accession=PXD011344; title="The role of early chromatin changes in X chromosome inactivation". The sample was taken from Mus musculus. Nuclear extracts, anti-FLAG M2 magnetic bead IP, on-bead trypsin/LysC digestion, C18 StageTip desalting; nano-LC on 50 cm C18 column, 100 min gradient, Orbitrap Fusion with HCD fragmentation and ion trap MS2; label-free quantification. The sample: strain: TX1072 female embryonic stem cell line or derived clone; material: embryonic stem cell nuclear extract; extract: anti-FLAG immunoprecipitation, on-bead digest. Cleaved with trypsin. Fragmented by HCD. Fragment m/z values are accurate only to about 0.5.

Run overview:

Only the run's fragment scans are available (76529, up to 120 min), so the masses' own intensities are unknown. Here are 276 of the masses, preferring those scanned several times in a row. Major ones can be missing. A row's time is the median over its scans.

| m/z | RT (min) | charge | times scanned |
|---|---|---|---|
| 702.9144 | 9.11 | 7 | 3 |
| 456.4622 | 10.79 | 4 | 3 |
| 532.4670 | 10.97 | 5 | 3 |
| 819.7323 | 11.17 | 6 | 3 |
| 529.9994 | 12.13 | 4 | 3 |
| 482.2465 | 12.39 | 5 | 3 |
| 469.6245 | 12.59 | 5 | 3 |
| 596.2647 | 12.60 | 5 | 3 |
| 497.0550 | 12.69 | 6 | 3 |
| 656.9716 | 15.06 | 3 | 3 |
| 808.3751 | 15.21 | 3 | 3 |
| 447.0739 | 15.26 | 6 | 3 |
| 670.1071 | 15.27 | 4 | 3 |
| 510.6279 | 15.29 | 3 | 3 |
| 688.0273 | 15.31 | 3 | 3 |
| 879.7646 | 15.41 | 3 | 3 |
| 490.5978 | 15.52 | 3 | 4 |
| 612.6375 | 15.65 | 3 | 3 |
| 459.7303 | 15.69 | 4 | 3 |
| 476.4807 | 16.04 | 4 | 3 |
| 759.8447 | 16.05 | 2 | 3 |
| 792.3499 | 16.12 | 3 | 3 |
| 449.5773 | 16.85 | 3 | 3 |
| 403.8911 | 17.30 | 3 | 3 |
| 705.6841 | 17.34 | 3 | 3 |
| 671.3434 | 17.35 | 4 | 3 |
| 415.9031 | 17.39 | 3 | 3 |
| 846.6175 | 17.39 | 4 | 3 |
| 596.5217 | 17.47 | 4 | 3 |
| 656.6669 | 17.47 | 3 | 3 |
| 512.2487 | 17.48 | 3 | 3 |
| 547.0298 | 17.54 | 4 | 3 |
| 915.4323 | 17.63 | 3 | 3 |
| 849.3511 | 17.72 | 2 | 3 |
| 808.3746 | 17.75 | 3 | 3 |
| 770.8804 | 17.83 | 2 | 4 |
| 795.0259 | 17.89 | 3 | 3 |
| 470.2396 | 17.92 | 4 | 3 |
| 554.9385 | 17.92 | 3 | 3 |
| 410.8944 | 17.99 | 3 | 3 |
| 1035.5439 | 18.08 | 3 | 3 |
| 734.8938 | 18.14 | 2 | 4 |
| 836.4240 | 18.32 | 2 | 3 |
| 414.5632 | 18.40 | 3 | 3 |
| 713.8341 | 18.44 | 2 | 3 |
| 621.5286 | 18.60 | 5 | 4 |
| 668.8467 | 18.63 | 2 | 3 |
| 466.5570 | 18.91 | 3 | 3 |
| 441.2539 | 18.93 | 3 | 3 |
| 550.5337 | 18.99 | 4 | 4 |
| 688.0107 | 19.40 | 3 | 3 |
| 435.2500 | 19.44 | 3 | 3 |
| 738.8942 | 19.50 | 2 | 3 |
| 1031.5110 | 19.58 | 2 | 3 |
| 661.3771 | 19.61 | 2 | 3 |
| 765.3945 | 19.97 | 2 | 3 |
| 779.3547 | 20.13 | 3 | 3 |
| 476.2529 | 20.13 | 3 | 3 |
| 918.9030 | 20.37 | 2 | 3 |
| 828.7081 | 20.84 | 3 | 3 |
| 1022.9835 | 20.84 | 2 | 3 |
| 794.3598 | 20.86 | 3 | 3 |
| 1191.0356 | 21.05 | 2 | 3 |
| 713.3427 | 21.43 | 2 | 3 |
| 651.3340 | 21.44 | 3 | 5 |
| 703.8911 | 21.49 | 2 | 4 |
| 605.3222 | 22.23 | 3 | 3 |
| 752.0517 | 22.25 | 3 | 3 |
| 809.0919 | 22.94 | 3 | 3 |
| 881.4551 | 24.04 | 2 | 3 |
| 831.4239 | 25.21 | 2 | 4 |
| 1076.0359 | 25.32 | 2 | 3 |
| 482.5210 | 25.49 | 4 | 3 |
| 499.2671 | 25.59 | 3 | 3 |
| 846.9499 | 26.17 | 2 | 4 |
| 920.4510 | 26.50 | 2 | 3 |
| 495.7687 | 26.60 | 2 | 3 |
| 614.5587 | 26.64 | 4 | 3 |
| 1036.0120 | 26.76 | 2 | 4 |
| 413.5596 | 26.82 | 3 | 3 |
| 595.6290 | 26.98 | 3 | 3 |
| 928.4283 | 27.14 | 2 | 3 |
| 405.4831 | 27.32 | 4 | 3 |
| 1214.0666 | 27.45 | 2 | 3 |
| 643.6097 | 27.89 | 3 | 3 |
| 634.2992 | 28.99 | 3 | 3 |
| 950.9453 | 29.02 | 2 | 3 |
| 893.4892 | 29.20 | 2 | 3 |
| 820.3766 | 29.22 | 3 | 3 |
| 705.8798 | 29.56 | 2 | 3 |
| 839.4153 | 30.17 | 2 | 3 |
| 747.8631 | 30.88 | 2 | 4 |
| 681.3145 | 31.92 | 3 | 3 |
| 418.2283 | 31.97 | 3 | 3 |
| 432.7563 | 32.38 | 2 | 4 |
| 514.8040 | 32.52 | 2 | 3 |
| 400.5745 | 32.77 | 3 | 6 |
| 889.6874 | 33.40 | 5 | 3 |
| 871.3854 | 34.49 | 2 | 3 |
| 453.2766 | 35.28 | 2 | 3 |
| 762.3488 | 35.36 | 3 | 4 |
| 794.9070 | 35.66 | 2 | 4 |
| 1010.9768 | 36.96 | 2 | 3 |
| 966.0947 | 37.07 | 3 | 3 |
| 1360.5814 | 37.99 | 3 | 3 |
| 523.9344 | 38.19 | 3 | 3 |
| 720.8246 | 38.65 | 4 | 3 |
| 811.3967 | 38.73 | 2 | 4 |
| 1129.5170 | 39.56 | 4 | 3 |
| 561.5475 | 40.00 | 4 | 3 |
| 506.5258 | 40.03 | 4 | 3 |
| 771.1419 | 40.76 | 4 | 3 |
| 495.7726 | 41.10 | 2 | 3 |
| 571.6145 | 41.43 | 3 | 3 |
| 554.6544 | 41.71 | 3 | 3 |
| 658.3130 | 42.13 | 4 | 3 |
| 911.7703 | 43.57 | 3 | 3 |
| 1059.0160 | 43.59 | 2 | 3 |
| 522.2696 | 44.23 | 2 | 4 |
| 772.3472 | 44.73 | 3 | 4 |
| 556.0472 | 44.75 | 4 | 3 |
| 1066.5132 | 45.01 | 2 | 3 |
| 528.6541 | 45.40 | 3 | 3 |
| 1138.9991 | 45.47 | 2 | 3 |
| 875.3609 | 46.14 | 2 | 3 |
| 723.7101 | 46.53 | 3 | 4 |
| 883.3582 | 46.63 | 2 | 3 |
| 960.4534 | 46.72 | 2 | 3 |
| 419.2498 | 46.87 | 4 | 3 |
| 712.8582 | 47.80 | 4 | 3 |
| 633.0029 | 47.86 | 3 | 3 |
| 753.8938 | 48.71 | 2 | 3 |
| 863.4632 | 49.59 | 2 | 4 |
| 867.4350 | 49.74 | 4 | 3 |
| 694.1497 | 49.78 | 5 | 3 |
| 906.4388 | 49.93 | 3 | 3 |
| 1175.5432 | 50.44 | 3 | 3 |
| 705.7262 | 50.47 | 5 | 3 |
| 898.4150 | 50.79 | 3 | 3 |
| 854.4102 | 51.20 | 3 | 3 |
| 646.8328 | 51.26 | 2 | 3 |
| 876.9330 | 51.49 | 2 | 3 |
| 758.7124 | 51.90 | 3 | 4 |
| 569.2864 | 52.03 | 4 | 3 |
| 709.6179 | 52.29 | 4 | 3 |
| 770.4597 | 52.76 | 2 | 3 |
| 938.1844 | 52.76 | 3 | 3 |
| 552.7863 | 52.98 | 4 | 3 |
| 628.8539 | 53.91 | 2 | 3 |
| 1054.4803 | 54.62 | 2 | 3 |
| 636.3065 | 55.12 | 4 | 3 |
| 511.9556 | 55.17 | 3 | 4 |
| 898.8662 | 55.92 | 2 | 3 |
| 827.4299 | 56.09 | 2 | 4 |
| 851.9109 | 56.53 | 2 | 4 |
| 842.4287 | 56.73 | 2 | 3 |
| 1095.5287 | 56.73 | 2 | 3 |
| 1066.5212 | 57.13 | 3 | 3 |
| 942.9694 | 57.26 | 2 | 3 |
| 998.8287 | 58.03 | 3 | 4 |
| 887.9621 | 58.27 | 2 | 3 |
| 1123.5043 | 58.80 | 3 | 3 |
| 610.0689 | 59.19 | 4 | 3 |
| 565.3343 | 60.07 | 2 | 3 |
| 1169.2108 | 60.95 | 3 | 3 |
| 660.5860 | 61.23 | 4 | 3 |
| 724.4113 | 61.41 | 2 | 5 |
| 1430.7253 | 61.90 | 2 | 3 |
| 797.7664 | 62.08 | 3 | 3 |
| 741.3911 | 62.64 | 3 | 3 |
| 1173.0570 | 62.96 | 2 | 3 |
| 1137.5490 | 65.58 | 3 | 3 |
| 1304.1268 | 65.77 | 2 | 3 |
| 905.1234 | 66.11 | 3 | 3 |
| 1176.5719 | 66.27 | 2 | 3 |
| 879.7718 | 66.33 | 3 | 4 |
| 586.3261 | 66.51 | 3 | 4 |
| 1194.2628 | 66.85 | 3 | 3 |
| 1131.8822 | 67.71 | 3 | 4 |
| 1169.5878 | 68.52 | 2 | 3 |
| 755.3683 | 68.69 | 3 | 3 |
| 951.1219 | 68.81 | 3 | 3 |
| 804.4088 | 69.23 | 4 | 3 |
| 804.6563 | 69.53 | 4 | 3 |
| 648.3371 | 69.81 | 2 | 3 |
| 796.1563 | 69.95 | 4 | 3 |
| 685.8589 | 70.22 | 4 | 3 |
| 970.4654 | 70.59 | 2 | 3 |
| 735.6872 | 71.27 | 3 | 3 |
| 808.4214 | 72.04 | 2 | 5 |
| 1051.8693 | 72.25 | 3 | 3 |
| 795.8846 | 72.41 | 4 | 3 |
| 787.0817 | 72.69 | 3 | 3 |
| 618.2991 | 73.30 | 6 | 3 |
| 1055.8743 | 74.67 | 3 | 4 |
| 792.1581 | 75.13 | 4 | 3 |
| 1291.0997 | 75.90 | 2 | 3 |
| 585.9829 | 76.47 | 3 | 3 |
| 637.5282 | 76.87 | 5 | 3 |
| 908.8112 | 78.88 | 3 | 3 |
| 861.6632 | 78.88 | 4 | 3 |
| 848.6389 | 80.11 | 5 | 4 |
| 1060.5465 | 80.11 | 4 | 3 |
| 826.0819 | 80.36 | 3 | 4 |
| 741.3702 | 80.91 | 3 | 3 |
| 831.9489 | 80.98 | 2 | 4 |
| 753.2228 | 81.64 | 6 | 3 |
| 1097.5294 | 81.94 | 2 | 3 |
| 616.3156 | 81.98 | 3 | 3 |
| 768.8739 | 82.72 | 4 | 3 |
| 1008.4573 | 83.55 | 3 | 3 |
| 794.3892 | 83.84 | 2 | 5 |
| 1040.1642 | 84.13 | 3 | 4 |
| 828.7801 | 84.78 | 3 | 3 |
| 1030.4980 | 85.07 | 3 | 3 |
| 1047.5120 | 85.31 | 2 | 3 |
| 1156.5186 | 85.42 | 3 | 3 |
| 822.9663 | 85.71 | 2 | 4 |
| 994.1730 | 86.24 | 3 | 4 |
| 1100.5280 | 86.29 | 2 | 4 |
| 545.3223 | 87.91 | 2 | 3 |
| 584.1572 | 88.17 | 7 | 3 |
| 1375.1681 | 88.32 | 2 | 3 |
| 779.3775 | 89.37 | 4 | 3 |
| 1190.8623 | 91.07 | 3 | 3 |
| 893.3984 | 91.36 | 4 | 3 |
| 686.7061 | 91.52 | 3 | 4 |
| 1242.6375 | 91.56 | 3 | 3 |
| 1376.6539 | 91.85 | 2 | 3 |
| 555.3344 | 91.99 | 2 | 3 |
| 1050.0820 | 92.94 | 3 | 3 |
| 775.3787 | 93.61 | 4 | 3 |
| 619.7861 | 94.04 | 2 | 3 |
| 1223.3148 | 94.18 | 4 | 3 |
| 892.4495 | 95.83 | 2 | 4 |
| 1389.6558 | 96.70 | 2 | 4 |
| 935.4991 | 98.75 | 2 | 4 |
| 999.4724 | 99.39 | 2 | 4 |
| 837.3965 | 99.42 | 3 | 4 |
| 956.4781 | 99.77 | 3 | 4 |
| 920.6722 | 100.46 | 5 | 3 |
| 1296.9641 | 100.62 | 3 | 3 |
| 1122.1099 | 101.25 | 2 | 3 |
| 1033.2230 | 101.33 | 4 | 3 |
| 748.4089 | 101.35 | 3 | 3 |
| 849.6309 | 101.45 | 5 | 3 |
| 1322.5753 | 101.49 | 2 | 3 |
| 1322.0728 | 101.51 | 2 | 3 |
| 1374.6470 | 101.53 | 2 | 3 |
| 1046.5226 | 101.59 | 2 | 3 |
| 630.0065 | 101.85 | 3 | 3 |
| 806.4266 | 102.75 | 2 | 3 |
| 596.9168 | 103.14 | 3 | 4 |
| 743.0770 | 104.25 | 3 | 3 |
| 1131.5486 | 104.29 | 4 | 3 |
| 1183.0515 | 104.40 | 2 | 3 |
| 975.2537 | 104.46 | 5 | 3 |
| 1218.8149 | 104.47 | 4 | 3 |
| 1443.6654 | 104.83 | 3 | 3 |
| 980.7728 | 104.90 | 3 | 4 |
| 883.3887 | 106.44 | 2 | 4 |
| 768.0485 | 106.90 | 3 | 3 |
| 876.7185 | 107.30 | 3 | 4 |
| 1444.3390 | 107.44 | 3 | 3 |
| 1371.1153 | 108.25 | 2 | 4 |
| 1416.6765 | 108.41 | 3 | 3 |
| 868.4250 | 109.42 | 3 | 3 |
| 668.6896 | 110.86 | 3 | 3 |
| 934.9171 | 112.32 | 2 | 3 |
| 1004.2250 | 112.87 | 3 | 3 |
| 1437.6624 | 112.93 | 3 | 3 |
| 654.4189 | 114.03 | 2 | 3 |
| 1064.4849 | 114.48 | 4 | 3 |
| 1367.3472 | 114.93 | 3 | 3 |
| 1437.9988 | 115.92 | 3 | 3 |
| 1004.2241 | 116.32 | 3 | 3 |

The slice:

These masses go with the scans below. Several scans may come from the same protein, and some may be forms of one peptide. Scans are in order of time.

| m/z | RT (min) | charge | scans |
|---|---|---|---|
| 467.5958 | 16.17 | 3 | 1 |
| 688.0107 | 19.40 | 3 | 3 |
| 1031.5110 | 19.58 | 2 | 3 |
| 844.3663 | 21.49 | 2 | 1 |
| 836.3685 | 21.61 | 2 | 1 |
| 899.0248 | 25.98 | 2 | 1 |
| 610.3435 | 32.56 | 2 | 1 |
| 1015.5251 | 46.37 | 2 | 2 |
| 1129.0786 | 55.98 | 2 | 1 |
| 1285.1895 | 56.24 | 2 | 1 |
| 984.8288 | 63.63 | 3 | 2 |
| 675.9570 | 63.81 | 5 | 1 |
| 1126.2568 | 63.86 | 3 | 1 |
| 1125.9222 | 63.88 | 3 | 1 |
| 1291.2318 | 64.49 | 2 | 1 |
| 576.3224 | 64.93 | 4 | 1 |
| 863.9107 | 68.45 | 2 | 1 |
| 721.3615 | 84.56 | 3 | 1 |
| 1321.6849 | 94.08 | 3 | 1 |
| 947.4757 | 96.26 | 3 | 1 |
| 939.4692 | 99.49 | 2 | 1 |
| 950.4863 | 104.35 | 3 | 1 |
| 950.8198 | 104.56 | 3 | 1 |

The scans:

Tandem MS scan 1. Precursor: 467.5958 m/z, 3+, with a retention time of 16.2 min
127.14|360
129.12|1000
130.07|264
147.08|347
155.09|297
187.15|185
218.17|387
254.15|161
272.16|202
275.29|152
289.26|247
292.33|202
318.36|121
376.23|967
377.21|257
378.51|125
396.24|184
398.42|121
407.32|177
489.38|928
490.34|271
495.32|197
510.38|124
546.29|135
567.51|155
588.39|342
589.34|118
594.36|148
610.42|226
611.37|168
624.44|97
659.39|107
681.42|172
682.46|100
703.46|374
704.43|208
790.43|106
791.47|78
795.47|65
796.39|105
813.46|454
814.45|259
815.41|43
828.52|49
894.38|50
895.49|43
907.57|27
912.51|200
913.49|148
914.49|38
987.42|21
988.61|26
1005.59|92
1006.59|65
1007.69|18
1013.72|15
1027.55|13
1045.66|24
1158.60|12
Top hit: GPLKNTSDVISAAK
Conf.: 99%
Ions assigned:
y_1: 147.08
y_2: 218.17
y_3: 289.26
y_4: 376.23
y_5: 489.38
y_6: 588.39
y_7: 703.46
y_8: 790.43
y_10: 1005.59
y_11 2+: 567.51
b_2: 155.09
b_4: 396.24
b_5: 510.38
b_8: 813.46
b_8 2+: 407.32
b_9: 912.51
y_1-H2O: 129.12
y_3-NH3: 272.16
y_10-NH3: 988.61
b_6-NH3: 594.36
b_7-NH3: 681.42
b_8-H2O: 795.47
b_8-NH3: 796.39
b_8-H2O 2+: 398.42
a_2: 127.14
y_4 isotope: 377.21
y_5 isotope: 490.34
y_6 isotope: 589.34
b_7-NH3 isotope: 682.46
y_7 isotope: 704.43
b_8 isotope: 814.45
b_9 isotope: 913.49
y_10 isotope: 1006.59

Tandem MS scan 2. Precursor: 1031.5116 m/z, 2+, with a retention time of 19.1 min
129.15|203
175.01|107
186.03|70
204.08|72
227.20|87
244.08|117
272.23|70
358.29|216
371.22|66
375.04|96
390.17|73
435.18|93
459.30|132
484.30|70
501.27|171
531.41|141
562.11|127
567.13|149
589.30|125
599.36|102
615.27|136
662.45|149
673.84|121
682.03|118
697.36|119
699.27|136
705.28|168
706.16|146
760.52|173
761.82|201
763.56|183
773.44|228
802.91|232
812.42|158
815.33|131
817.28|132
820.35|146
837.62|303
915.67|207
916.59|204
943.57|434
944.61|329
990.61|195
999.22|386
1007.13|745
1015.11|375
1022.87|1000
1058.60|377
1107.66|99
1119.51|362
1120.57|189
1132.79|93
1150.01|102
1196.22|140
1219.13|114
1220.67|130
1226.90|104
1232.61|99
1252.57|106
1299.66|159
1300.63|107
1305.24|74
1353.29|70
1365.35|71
Top hit: SRTSVQTEDDQLIAGQSAR
Conf.: 90%
Ions assigned:
y_1: 175.01
y_6: 589.30
y_8: 815.33
y_9: 943.57
y_10: 1058.60
b_2: 244.08
b_5: 531.41
b_7: 760.52
b_10: 1119.51
y_5-NH3: 501.27
b_2-NH3: 227.20
parent-H2O 2+: 1022.87
y_9 isotope: 944.61
b_10 isotope: 1120.57

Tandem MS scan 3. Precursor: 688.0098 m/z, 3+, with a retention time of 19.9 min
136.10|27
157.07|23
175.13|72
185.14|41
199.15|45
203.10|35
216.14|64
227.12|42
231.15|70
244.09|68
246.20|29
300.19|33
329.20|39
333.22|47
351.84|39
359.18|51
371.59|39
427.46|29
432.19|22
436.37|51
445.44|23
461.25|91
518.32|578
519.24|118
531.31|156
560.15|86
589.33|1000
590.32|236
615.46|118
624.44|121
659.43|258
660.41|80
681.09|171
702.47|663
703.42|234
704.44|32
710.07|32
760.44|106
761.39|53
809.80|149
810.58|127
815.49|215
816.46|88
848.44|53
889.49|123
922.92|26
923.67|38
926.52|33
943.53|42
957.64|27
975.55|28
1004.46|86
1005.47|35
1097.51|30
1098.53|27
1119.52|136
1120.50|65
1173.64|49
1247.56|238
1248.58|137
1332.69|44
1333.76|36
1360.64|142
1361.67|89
The same neutral mass as scan 2, in a different charge state. The peaks in common include scan 2's b_2, b_5, b_7, b_10, y_1, y_6, y_8 and y_9.
Top hit: SRTSVQTEDDQLIAGQSAR
Conf.: 99%
Ions assigned:
y_1: 175.13
y_2: 246.20
y_3: 333.22
y_4: 461.25
y_4 2+: 231.15
y_5: 518.32
y_6: 589.33
y_7 2+: 351.84
y_8: 815.49
y_9: 943.53
y_11: 1173.64
b_2: 244.09
b_4: 432.19
b_5: 531.31
b_6: 659.43
b_7: 760.44
b_8: 889.49
b_8 2+: 445.44
b_9: 1004.46
b_10: 1119.52
b_10 2+: 560.15
b_11: 1247.56
b_11 2+: 624.44
b_12: 1360.64
b_12 2+: 681.09
y_1-H2O: 157.07
y_9-NH3: 926.52
b_2-NH3: 227.12
b_11-H2O 2+: 615.46
a_2: 216.14
y_7 or y_13 2+: 702.47
y_5 isotope: 519.24
y_6 isotope: 590.32
b_6 isotope: 660.41
b_7 isotope: 761.39
y_8 isotope: 816.46
b_9 isotope: 1005.47
b_10 isotope: 1120.50
b_11 isotope: 1248.58
b_12 isotope: 1361.67

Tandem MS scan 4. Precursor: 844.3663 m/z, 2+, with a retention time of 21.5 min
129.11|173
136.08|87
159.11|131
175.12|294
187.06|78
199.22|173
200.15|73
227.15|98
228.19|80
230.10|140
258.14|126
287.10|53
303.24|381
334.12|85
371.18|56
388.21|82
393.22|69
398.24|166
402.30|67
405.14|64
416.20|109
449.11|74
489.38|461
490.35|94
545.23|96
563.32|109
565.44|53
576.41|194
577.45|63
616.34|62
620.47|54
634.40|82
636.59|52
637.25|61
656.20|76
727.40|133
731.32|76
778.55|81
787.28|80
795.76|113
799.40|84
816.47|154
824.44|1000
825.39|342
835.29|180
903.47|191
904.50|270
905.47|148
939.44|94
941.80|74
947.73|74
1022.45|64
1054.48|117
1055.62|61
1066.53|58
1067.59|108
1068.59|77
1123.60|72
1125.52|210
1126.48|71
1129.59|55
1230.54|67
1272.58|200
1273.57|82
Top hit: SAAGEFADDPC(triox)SSVKR
Conf.: 90%
Ions assigned:
y_1: 175.12
y_2: 303.24
y_3: 402.30
y_4: 489.38
y_5: 576.41
y_6: 727.40
y_7: 824.44
y_8: 939.44
y_9: 1054.48
y_10: 1125.52
y_11: 1272.58
b_2: 159.11
b_3: 230.10
b_4: 287.10
b_5: 416.20
b_6: 563.32
b_7: 634.40
b_5-H2O: 398.24
b_6-H2O: 545.23
b_7-H2O: 616.34
b_8-H2O: 731.32
a_5: 388.21
parent-H2O 2+: 835.29
y_4 isotope: 490.35
y_5 isotope: 577.45
y_7 isotope: 825.39
y_9 isotope: 1055.62
y_10 isotope: 1126.48
y_11 isotope: 1273.57

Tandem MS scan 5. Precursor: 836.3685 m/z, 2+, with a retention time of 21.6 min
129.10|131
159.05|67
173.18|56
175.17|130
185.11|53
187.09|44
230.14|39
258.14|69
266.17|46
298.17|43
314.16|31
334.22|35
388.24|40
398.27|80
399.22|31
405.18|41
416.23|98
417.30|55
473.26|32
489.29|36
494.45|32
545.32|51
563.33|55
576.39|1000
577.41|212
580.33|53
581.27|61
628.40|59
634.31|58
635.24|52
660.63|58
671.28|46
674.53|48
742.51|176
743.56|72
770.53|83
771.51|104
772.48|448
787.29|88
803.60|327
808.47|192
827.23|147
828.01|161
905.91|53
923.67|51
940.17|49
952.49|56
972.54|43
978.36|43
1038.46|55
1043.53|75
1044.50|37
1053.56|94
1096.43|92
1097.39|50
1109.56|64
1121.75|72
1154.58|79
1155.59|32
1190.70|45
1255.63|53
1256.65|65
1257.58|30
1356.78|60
Relative to scan 4, this peptide measures about 16.00 Da lighter. The peaks in common include scan 4's b_2, b_3, b_5, b_6, b_7, y_1, y_4 and y_5. Shifted by that mass: scan 4's y_7 to 808.47, y_9 to 1038.46, y_10 to 1109.56, y_11 to 1256.65.
Top hit: SAAGEFADDPC(diox)SSVKR
Conf.: 85%
Ions assigned:
y_1: 175.17
y_4: 489.29
y_5: 576.39
y_7: 808.47
y_9: 1038.46
y_10: 1109.56
y_11: 1256.65
b_2: 159.05
b_3: 230.14
b_5: 416.23
b_6: 563.33
b_7: 634.31
b_11: 1096.43
b_5-H2O: 398.27
b_6-H2O: 545.32
a_5: 388.24
parent-H2O 2+: 827.23
y_5 isotope: 577.41
b_11 isotope: 1097.39
y_11 isotope: 1257.58

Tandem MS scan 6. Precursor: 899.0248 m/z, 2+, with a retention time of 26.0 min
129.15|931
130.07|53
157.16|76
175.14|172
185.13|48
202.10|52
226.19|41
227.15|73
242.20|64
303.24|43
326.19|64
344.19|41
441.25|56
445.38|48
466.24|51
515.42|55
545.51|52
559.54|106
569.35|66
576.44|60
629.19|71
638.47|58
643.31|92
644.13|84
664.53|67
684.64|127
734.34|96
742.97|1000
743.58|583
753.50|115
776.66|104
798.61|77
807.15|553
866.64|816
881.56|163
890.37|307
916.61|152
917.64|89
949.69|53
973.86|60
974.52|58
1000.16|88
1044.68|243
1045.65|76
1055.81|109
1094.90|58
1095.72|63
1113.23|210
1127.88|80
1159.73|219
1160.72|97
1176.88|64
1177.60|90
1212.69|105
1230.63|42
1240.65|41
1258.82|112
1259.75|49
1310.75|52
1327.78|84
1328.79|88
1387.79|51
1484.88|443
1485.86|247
Top hit: ALKPEVDKLNIMAAKR
Conf.: 99%
Ions assigned:
y_1: 175.14
y_2: 303.24
y_4: 445.38
y_5: 576.44
y_8: 916.61
y_9: 1044.68
y_10: 1159.73
y_11: 1258.82
y_12: 1387.79
y_13: 1484.88
y_13 2+: 742.97
y_14 2+: 807.15
b_2: 185.13
b_6: 638.47
b_7: 753.50
b_8: 881.56
parent-H2O 2+: 890.37
y_8 isotope: 917.64
y_9 isotope: 1045.65
y_10 isotope: 1160.72
y_11 isotope: 1259.75
y_13 isotope: 1485.86

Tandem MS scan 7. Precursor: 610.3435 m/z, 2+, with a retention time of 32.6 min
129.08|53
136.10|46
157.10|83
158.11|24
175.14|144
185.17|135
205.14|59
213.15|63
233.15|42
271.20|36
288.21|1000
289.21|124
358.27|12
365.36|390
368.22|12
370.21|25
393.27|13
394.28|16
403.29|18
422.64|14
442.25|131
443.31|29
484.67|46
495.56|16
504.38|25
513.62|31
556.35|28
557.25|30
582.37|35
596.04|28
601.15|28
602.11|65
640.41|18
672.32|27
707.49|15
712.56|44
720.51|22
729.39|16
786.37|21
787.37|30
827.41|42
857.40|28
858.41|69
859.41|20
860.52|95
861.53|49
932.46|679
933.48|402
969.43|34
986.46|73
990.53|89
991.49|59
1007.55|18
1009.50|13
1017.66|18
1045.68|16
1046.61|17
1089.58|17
Top hit: LVYDGIRDIR
Conf.: 99%
Ions assigned:
y_1: 175.14
y_2: 288.21
y_3: 403.29
y_5: 672.32
y_6 2+: 365.36
y_8 2+: 504.38
b_2: 213.15
b_8: 932.46
y_1-H2O: 157.10
y_2-NH3: 271.20
y_6-NH3: 712.56
y_7-NH3: 827.41
y_8-NH3: 990.53
a_2: 185.17
immonium Y: 136.10
b_8 isotope: 933.48
y_8-NH3 isotope: 991.49

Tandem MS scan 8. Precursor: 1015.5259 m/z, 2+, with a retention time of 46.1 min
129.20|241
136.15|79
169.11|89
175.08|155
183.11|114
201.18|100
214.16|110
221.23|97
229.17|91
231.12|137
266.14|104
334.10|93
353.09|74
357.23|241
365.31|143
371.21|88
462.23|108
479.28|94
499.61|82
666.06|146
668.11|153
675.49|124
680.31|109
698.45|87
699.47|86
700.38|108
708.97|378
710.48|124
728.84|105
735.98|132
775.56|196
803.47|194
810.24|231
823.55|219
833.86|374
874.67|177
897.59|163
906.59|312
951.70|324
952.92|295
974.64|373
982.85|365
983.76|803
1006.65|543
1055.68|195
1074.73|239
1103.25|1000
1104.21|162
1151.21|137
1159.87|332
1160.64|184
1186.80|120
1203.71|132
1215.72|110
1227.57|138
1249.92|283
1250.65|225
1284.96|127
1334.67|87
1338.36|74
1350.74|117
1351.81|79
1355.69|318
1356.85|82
Top hit: KHVNPVQALSEFKAM(ox)DSI
Conf.: 99%
Ions assigned:
y_3: 334.10
y_6: 680.31
y_11: 1227.57
y_12: 1355.69
y_15 2+: 833.86
y_17 2+: 951.70
b_2: 266.14
b_3: 365.31
b_4: 479.28
b_6: 675.49
b_7: 803.47
b_8: 874.67
b_10: 1074.73
b_11: 1203.71
b_12: 1350.74
b_16 2+: 906.59
y_2-H2O: 201.18
b_4-NH3: 462.23
b_11-NH3: 1186.80
a_7 or b_14 2+: 775.56
parent-H2O 2+: 1006.65
b_12 isotope: 1351.81
y_12 isotope: 1356.85

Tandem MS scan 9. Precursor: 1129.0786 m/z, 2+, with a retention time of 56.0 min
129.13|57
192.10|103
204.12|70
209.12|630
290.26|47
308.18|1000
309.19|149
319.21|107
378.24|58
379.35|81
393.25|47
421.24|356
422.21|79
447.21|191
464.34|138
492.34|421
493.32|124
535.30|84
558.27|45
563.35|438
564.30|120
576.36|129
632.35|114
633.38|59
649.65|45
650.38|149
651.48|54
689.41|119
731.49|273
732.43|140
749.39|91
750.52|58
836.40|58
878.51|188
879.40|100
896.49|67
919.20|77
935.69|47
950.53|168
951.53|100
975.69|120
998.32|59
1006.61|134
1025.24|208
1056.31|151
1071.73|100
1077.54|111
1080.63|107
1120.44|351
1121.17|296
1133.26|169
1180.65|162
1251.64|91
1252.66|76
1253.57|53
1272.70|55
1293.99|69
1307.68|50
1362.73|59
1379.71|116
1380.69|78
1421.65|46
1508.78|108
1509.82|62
Top hit: AHVLAASVEQATENFLEKGDK
Conf.: 99%
Ions assigned:
y_3: 319.21
y_4: 447.21
y_5: 576.36
y_6: 689.41
y_7: 836.40
y_8: 950.53
y_10: 1180.65
y_11: 1251.64
y_12: 1379.71
y_13: 1508.78
y_17 2+: 919.20
y_18 2+: 975.69
y_19 2+: 1025.24
b_2: 209.12
b_3: 308.18
b_4: 421.24
b_5: 492.34
b_6: 563.35
b_7: 650.38
b_8: 749.39
b_9: 878.51
b_10: 1006.61
b_11: 1077.54
b_13: 1307.68
b_14: 1421.65
b_20 2+: 1056.31
y_1-H2O: 129.13
y_5-H2O: 558.27
y_12-NH3: 1362.73
b_2-NH3: 192.10
b_3-H2O: 290.26
b_7-H2O: 632.35
b_8-H2O: 731.49
a_4: 393.25
a_5: 464.34
a_6: 535.30
parent-H2O 2+: 1120.44
b_4 isotope: 422.21
b_5 isotope: 493.32
b_6 isotope: 564.30
b_7 isotope: 651.48
b_8-H2O isotope: 732.43
b_9 isotope: 879.40
y_8 isotope: 951.53
y_11 isotope: 1252.66
y_12 isotope: 1380.69
y_13 isotope: 1509.82

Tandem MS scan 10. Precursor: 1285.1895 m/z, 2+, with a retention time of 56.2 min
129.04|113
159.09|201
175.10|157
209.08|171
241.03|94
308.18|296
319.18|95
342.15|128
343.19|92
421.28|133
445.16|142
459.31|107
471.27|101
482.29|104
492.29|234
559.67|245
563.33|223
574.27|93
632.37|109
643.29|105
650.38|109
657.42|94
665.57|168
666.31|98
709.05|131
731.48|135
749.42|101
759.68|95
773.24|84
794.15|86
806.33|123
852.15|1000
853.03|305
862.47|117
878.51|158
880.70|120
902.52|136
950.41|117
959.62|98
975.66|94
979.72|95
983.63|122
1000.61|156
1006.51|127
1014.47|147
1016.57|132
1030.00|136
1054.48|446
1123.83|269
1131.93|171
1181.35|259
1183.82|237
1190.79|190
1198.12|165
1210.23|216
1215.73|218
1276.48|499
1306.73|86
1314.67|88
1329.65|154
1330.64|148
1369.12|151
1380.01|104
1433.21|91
Relative to scan 9, this peptide measures about 312.22 Da heavier. Recurring here: scan 9's b_3, b_4, b_5, b_6, b_7, b_8, b_9 and b_10. Shifted by that mass, divided by the ion's charge: scan 9's y_19 2+ to 1181.35 (y_22 2+ here).
Top hit: AHVLAASVEQATENFLEKGDKIAK
Conf.: 99%
Ions assigned:
y_4: 459.31
y_5: 574.27
y_22 2+: 1181.35
b_2: 209.08
b_3: 308.18
b_4: 421.28
b_5: 492.29
b_6: 563.33
b_7: 650.38
b_8: 749.42
b_9: 878.51
b_10: 1006.51
y_1-H2O: 129.04
y_9-H2O: 983.63
b_7-H2O: 632.37
b_8-H2O: 731.48
parent-H2O 2+: 1276.48

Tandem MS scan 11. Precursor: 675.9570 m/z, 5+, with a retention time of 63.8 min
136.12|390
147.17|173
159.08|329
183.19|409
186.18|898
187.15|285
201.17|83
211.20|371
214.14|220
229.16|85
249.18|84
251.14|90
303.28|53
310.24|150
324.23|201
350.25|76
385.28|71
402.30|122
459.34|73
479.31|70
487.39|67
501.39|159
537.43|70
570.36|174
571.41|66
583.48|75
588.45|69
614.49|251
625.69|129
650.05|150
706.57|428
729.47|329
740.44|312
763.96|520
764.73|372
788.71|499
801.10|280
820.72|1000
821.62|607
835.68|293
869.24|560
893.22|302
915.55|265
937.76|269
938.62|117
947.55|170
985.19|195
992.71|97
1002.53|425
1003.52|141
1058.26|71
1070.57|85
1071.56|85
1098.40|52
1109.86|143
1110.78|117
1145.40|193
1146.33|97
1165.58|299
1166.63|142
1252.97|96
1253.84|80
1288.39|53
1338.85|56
Top hit: NVPILYTASQACLQHPDVAAYKANRDLIYK
Conf.: 99%
Ions assigned:
y_1: 147.17
y_2: 310.24
y_16 2+: 937.76
y_16 3+: 625.69
y_18 2+: 1058.26
y_19 2+: 1109.86
y_19 3+: 740.44
y_20 2+: 1145.40
y_20 3+: 763.96
y_22 2+: 1252.97
y_22 3+: 835.68
y_23 2+: 1288.39
y_24 2+: 1338.85
y_24 3+: 893.22
b_2: 214.14
b_5: 537.43
b_10-NH3: 1070.57
b_19-H2O 2+: 1002.53
a_2: 186.18
b_15 2+ or y_14 2+: 820.72
y_15 2+ or b_16 2+: 869.24
b_26 3+ or y_25 3+: 947.55
y_26 3+ or b_27 3+: 985.19
y_8 or y_17-H2O 2+: 992.71
immonium Y: 136.12

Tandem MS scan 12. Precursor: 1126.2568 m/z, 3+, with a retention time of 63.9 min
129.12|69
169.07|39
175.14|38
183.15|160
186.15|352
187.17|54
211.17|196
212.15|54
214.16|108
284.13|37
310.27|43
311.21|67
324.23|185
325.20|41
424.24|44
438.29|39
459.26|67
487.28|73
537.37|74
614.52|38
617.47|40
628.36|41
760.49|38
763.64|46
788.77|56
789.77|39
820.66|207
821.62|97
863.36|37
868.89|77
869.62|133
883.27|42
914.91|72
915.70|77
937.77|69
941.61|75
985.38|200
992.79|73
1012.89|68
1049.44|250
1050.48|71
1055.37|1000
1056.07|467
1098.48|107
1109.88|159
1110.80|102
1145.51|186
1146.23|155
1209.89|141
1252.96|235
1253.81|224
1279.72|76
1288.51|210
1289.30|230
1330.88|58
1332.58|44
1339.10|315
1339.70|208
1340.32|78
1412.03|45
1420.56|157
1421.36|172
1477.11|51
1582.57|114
Against scan 11, this peptide measures about 1.00 Da heavier. Recurring here: scan 11's b_2, b_5, y_2, y_19 2+, y_20 2+, y_22 2+, y_23 2+ and y_24 2+.
Top hit: NVPILYTASQACLQHPDVAAYKAN(deam)RDLIYK
Conf.: 50%
Alternative assignments: NVPILYTASQACLQ(deam)HPDVAAYKANRDLIYK, 25%; NVPILYTASQACLQHPDVAAYKANRDLIYK picked at isotope +1, 10%; NVPILYTASQ(deam)ACLQHPDVAAYKANRDLIYK, 5%
The 1 Da shift has two readings: isotope or deamidation.
Ions assigned under the best match:
y_2: 310.27
y_13 2+: 763.64
y_15 2+: 869.62
y_19 2+: 1109.88
y_20 2+: 1145.51
y_21 2+: 1209.89
y_22 2+: 1252.96
y_23 2+: 1288.51
y_24 2+: 1339.10
y_25 2+: 1420.56
y_26 2+: 1477.11
y_26 3+: 985.38
y_28 2+: 1582.57
y_28 3+: 1055.37
b_2: 214.16
b_3: 311.21
b_4: 424.24
b_5: 537.37
b_15 2+: 820.66
b_16 2+: 868.89
b_26 2+: 1421.36
y_1-H2O: 129.12
y_23-H2O 2+: 1279.72
a_2: 186.15
y_28-H2O 3+ or y_18-H2O 2+: 1049.44

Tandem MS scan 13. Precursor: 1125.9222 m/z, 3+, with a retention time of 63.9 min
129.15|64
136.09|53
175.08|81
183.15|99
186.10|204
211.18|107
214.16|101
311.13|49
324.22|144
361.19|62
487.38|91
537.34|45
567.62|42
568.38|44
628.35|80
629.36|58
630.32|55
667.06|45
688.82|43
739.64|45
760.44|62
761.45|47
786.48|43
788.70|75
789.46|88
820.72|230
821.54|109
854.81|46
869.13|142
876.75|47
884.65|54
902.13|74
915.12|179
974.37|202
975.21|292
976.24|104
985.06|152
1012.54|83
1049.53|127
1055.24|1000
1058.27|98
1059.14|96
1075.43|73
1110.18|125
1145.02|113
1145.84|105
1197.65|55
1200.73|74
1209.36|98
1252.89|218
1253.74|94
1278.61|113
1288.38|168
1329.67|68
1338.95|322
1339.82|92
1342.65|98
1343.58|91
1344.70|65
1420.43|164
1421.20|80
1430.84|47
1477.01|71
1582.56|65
Same neutral mass as scan 11, at another charge and at about the same time. Recurring here: that scan's b_2, b_5, y_18 2+, y_20 2+, y_22 2+, y_23 2+ and y_24 2+.
Top hit: NVPILYTASQACLQHPDVAAYKANRDLIYK
Conf.: 90%
Ions assigned:
y_18 2+: 1058.27
y_20 2+: 1145.02
y_21 2+: 1209.36
y_22 2+: 1252.89
y_23 2+: 1288.38
y_24 2+: 1338.95
y_25 2+: 1420.43
y_26 3+: 985.06
y_28 3+: 1055.24
b_2: 214.16
b_3: 311.13
b_5: 537.34
y_1-H2O: 129.15
y_6-H2O: 789.46
y_24-H2O 2+: 1329.67
a_2: 186.10
b_15 2+ or y_14 2+: 820.72
y_15 2+ or b_16 2+: 869.13
immonium Y: 136.09

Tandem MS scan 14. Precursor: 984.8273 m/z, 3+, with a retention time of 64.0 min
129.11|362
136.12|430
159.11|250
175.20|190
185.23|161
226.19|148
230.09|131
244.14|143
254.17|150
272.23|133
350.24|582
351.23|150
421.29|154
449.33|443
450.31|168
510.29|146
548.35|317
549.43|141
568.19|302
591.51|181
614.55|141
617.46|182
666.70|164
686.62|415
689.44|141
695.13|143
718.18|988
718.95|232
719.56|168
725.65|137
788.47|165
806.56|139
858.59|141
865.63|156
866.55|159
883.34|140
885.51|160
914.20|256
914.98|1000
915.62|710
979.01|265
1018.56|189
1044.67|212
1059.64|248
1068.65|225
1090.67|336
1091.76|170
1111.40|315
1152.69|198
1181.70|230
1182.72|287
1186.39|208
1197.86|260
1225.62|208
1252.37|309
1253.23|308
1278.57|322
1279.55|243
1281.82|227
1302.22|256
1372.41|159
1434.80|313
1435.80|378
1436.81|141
Top hit: VIHVVTSEMDN(deam)YEPGVYTEKVLEATK
Conf.: 15%
Alternative assignments: VIHVVTSEMDNYEPGVYTEKVLEATK picked at isotope +1, 10%
The 1 Da shift has two readings: isotope or deamidation.
Ions assigned under the best match:
y_7: 788.47
y_9: 1018.56
y_10: 1181.70
y_10 2+: 591.51
y_13: 1434.80
y_13 2+: 718.18
y_18 2+: 1044.67
y_20 2+: 1152.69
y_23 2+: 1302.22
y_24 3+: 914.20
b_3: 350.24
b_4: 449.33
b_5: 548.35
b_8: 865.63
y_1-H2O: 129.11
y_2-H2O: 230.09
a_2: 185.23
a_4: 421.29
immonium Y: 136.12
b_3 isotope: 351.23
b_4 isotope: 450.31
b_5 isotope: 549.43

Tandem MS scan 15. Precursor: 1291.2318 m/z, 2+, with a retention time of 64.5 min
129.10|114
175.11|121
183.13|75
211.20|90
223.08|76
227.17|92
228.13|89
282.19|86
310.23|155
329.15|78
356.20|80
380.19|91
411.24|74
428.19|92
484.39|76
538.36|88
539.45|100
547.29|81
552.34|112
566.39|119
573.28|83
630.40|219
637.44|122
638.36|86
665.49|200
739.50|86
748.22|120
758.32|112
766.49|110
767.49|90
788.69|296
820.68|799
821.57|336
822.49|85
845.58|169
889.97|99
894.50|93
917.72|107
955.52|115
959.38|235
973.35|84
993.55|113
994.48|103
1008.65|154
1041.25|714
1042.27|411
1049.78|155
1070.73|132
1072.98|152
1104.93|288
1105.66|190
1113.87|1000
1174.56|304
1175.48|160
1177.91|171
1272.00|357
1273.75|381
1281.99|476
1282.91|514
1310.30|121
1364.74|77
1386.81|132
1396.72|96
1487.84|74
Top hit: LLEPLVTQVTTLVNTNSKGPSNKK
Conf.: 99%
Ions assigned:
y_5: 573.28
y_6: 630.40
y_8: 845.58
y_11: 1174.56
y_12: 1273.75
y_13: 1386.81
y_14: 1487.84
y_19 2+: 1008.65
y_21 2+: 1113.87
b_2: 227.17
b_3: 356.20
b_5: 566.39
b_6: 665.49
b_7: 766.49
b_8: 894.50
b_9: 993.55
y_1-H2O: 129.10
a_5: 538.36
a_6 or y_12 2+: 637.44
y_18 2+ or y_9: 959.38
parent-H2O 2+: 1281.99
y_11 isotope: 1175.48

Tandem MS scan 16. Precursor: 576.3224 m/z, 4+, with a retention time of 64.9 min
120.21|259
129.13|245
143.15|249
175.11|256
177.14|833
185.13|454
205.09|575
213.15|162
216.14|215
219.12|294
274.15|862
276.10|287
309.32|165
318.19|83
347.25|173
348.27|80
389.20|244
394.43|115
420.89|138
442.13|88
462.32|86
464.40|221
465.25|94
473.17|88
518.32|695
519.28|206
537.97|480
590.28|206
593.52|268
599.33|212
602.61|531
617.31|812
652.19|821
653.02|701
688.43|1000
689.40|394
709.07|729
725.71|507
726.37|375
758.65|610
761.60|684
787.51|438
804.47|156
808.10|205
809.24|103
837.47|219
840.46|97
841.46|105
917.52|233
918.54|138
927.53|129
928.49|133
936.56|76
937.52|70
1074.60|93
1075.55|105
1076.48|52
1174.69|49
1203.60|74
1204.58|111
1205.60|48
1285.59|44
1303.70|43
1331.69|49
Top hit: IAKESQFLKEELVVAVEDVR
Conf.: 99%
Ions assigned:
y_1: 175.11
y_2: 274.15
y_3: 389.20
y_4: 518.32
y_5: 617.31
y_5 2+: 309.32
y_6: 688.43
y_7: 787.51
y_7 2+: 394.43
b_2: 185.13
b_4: 442.13
b_7: 804.47
b_8: 917.52
b_10: 1174.69
b_11: 1303.70
b_11 2+: 652.19
b_12 2+: 709.07
b_12 3+: 473.17
b_13 2+: 758.65
b_14 2+: 808.10
y_5-H2O: 599.33
b_11-H2O: 1285.59
immonium F: 120.21
y_4 isotope: 519.28
y_6 isotope: 689.40
b_8 isotope: 918.54

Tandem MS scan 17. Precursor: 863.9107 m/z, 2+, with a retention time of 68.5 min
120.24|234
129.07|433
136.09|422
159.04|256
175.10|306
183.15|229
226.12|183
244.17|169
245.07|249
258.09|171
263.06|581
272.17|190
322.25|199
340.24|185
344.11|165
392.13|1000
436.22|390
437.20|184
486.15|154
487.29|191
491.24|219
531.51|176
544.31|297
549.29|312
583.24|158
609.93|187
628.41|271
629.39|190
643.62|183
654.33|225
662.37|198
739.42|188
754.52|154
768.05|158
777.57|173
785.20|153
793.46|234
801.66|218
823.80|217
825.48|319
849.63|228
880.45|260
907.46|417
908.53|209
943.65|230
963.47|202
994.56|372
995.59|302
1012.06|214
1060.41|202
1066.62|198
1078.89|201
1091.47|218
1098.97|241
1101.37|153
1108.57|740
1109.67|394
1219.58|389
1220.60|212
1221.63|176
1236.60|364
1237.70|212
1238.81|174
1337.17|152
Top hit: FDEVQNSGGMILSVCK
Conf.: 99%
Ions assigned:
y_4: 436.22
y_5: 549.29
y_6: 662.37
y_7: 793.46
y_9: 907.46
y_10: 994.56
y_11: 1108.57
y_12: 1236.60
b_2: 263.06
b_3: 392.13
b_4: 491.24
y_1-H2O: 129.07
y_11-NH3: 1091.47
y_12-NH3: 1219.58
b_2-H2O: 245.07
y_9 isotope: 908.53
y_11 isotope: 1109.67
y_12-NH3 isotope: 1220.60
y_12 isotope: 1237.70

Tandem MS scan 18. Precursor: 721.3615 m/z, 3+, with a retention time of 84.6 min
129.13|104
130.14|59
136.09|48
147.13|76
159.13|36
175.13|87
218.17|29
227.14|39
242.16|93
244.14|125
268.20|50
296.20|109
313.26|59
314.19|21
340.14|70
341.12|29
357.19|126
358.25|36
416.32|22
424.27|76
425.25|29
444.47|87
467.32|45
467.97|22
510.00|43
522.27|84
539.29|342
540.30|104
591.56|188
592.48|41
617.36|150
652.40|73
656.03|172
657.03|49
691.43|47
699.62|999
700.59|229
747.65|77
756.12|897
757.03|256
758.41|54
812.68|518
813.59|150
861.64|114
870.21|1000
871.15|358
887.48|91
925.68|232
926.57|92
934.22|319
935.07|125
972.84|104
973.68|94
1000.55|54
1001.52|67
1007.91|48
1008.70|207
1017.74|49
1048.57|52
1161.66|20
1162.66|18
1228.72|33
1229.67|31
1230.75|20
Top hit: (pyro)-QALQDLLSEYMGNAGRKER
Conf.: 99%
Ions assigned:
y_1: 175.13
y_8: 887.48
y_8 2+: 444.47
y_9 2+: 510.00
y_10 2+: 591.56
y_11 2+: 656.03
y_12 2+: 699.62
y_13 2+: 756.12
y_14 2+: 812.68
y_15 2+: 870.21
y_16 2+: 934.22
b_3: 296.20
b_4: 424.27
b_5: 539.29
b_6: 652.40
y_9-H2O: 1000.55
y_9-NH3: 1001.52
b_5-NH3: 522.27
a_3: 268.20
immonium Y: 136.09
b_4 isotope: 425.25
b_5 isotope: 540.30

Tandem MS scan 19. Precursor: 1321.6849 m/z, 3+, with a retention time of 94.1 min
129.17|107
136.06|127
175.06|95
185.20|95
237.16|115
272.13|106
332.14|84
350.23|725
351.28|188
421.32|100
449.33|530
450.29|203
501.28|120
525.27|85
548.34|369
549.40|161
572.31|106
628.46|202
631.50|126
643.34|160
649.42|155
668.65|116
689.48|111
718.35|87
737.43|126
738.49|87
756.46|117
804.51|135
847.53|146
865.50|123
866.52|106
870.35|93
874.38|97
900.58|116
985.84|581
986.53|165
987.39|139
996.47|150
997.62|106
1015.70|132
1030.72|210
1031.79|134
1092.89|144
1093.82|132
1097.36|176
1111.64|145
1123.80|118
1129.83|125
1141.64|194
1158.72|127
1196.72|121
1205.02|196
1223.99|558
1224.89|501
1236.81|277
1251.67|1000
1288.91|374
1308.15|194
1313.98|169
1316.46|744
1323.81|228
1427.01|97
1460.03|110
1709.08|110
Top hit: VIHVVTSEMDNYEPGVYTEKVLEATKLLSNTVMPR
Conf.: 99%
Ions assigned:
y_1: 175.06
y_2: 272.13
y_7: 804.51
y_9: 1030.72
y_10: 1158.72
y_18 2+: 1015.70
y_19 2+: 1097.36
y_22 2+: 1223.99
y_25 2+: 1427.01
b_3: 350.23
b_4: 449.33
b_5: 548.34
b_6: 649.42
b_8: 865.50
b_9: 996.47
b_10: 1111.64
y_10-NH3: 1141.64
b_3-H2O: 332.14
b_6-H2O: 631.50
b_7-H2O: 718.35
b_8-H2O: 847.53
b_23-H2O 2+: 1308.15
a_2: 185.20
a_4: 421.32
immonium Y: 136.06
b_3 isotope: 351.28
b_4 isotope: 450.29
b_5 isotope: 549.40
b_9 isotope: 997.62
y_9 isotope: 1031.79

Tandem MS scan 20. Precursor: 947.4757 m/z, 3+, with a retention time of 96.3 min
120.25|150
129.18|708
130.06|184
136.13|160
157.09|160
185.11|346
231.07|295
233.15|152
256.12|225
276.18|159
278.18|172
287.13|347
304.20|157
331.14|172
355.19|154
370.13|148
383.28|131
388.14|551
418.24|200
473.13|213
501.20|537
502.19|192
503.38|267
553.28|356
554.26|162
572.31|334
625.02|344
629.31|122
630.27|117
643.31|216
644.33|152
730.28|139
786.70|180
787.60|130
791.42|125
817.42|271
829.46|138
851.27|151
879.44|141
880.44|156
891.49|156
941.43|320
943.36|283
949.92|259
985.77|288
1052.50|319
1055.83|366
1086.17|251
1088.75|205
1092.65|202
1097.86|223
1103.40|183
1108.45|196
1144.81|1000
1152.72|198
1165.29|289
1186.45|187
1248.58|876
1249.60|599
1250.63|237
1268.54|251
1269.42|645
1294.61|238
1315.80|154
Top hit: FRPSLEERLESIISGAALMADSSCTR picked at isotope +1
Conf.: 90%
Ions assigned:
y_2: 276.18
y_5: 553.28
y_7 2+: 370.13
y_13: 1269.42
y_20 2+: 1055.83
y_24 2+: 1268.54
b_2: 304.20
b_6: 730.28
b_10 2+: 629.31
b_14 2+: 829.46
b_15 3+: 572.31
b_18 2+: 985.77
y_1-H2O: 157.09
y_11-NH3: 1108.45
b_2-NH3: 287.13
b_3-H2O: 383.28
parent-H2O 3+: 941.43
y_5 isotope: 554.26

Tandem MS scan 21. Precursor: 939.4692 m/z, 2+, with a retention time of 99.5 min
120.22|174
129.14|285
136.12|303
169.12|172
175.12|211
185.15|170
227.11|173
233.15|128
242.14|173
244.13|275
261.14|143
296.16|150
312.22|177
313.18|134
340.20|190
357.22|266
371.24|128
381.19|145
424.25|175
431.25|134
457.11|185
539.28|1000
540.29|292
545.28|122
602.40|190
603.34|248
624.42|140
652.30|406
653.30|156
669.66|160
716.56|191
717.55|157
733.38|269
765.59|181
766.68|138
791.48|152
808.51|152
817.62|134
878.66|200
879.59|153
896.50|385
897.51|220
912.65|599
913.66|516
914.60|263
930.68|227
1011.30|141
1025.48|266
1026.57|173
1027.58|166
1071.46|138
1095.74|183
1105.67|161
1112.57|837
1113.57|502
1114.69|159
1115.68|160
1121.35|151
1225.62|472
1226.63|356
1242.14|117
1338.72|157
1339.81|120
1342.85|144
Top hit: (pyro)-QALQDLLSEYM(ox)NNVLK
Conf.: 90%
Ions assigned:
y_7: 897.51
y_8: 1026.57
y_9: 1113.57
y_10: 1226.63
b_3: 296.16
b_4: 424.25
b_5: 539.28
b_6: 652.30
y_1-H2O: 129.14
y_2-H2O: 242.14
a_6: 624.42
parent-H2O 2+: 930.68
immonium Y: 136.12
b_5 isotope: 540.29
b_6 isotope: 653.30
y_9 isotope: 1114.69

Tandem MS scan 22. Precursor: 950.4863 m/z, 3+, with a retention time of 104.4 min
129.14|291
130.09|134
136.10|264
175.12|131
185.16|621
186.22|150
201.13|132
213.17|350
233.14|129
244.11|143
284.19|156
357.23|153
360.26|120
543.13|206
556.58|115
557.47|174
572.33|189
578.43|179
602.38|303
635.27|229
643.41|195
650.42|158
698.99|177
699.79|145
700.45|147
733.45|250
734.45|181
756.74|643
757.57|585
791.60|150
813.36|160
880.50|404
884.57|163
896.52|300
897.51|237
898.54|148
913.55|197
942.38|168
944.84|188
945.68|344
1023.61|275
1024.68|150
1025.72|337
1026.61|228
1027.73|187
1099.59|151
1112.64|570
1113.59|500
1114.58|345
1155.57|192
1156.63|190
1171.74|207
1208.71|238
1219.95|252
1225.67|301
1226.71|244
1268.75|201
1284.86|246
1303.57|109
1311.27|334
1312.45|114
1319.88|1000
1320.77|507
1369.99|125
Top hit: IVAECNAVRQALQDLLSEYMGNAGRK
Conf.: 99%
Ions assigned:
y_3: 360.26
y_6: 602.38
y_7: 733.45
y_8: 896.52
y_10: 1112.64
y_11: 1225.67
y_14 2+: 791.60
y_18 2+: 1025.72
b_2: 213.17
b_3: 284.19
b_10 2+: 543.13
b_11: 1155.57
b_11 2+: 578.43
b_12: 1268.75
b_13 2+: 698.99
b_14 2+: 756.74
y_1-H2O: 129.14
y_11-NH3: 1208.71
a_2: 185.16
y_22 3+ or b_15 2+: 813.36
parent-H2O 3+: 944.84
immonium Y: 136.10
y_10 isotope: 1113.59
y_11 isotope: 1226.71

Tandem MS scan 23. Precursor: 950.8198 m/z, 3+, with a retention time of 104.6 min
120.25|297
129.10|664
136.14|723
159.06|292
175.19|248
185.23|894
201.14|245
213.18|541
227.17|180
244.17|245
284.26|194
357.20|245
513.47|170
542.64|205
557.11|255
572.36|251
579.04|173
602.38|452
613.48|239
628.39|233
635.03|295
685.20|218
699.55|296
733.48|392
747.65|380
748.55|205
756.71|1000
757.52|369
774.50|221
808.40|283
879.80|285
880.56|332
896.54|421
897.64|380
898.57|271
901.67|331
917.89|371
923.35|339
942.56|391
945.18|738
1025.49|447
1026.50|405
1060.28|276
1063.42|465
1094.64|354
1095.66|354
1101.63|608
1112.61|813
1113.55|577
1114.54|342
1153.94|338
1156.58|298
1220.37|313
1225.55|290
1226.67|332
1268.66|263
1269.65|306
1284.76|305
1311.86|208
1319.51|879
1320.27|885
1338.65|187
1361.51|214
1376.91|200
Top hit: IVAECNAVRQALQDLLSEYM(ox)NNVLK
Conf.: 90%
Ions assigned:
y_10: 1226.67
y_23 2+: 1319.51
b_2: 213.18
b_3: 284.26
b_12: 1268.66
b_12 2+: 635.03
b_14 2+: 756.71
y_1-H2O: 129.10
a_2: 185.23
parent-H2O 3+: 945.18
immonium Y: 136.14

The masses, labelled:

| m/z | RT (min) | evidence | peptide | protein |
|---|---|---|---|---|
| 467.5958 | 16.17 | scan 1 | GPLKNTSDVISAAK | Ctnna1 |
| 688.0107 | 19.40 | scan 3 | SRTSVQTEDDQLIAGQSAR | Ctnna1 (or a close relative) |
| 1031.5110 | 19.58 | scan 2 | SRTSVQTEDDQLIAGQSAR | Ctnna1 (or a close relative) |
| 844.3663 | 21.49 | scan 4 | SAAGEFADDPC(triox)SSVKR | Ctnna1 |
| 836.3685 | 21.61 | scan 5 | SAAGEFADDPC(diox)SSVKR | Ctnna1 |
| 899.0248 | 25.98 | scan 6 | ALKPEVDKLNIMAAKR | Ctnna1 |
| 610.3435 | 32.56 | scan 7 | LVYDGIRDIR | Ctnna1 |
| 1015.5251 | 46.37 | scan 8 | KHVNPVQALSEFKAM(ox)DSI | Ctnna1 |
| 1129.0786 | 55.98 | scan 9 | AHVLAASVEQATENFLEKGDK | Ctnna1 |
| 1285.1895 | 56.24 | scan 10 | AHVLAASVEQATENFLEKGDKIAK | Ctnna1 |
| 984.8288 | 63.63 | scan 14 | VIHVVTSEMDN(deam)YEPGVYTEKVLEATK (only a guess) | Ctnna1, if the peptide is right |
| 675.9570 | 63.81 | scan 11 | NVPILYTASQACLQHPDVAAYKANRDLIYK | Ctnna1 |
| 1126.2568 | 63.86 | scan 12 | NVPILYTASQACLQHPDVAAYKAN(deam)RDLIYK (uncertain) | Ctnna1 |
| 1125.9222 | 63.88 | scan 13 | NVPILYTASQACLQHPDVAAYKANRDLIYK | Ctnna1 |
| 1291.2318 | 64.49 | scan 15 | LLEPLVTQVTTLVNTNSKGPSNKK | Ctnna1 |
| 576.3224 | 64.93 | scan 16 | IAKESQFLKEELVVAVEDVR | Ctnna1 |
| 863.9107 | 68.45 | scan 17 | FDEVQNSGGMILSVCK | Clasp2 (or a close relative) |
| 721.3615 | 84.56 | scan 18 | (pyro)-QALQDLLSEYMGNAGRKER | Ctnna1 |
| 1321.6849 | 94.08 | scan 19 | VIHVVTSEMDNYEPGVYTEKVLEATKLLSNTVMPR | Ctnna1 |
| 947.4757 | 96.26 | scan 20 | FRPSLEERLESIISGAALMADSSCTR picked at isotope +1 | Ctnna1 (or a close relative) |
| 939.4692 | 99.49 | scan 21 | (pyro)-QALQDLLSEYM(ox)NNVLK | a variant or close relative of Ctnna1 |
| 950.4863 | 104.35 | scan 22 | IVAECNAVRQALQDLLSEYMGNAGRK | Ctnna1 |
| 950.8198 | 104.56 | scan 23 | IVAECNAVRQALQDLLSEYM(ox)NNVLK | a variant or close relative of Ctnna1 |

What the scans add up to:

- Scans 1, 2, 3, 4, 5, 6, 7, 8, 9, 10, 11, 12, 13, 15, 16, 18, 19, 20, 21, 22 and 23: 17 peptides of Catenin alpha-1 (Ctnna1, P26231) or of its close relatives. Scan 14 may belong here too.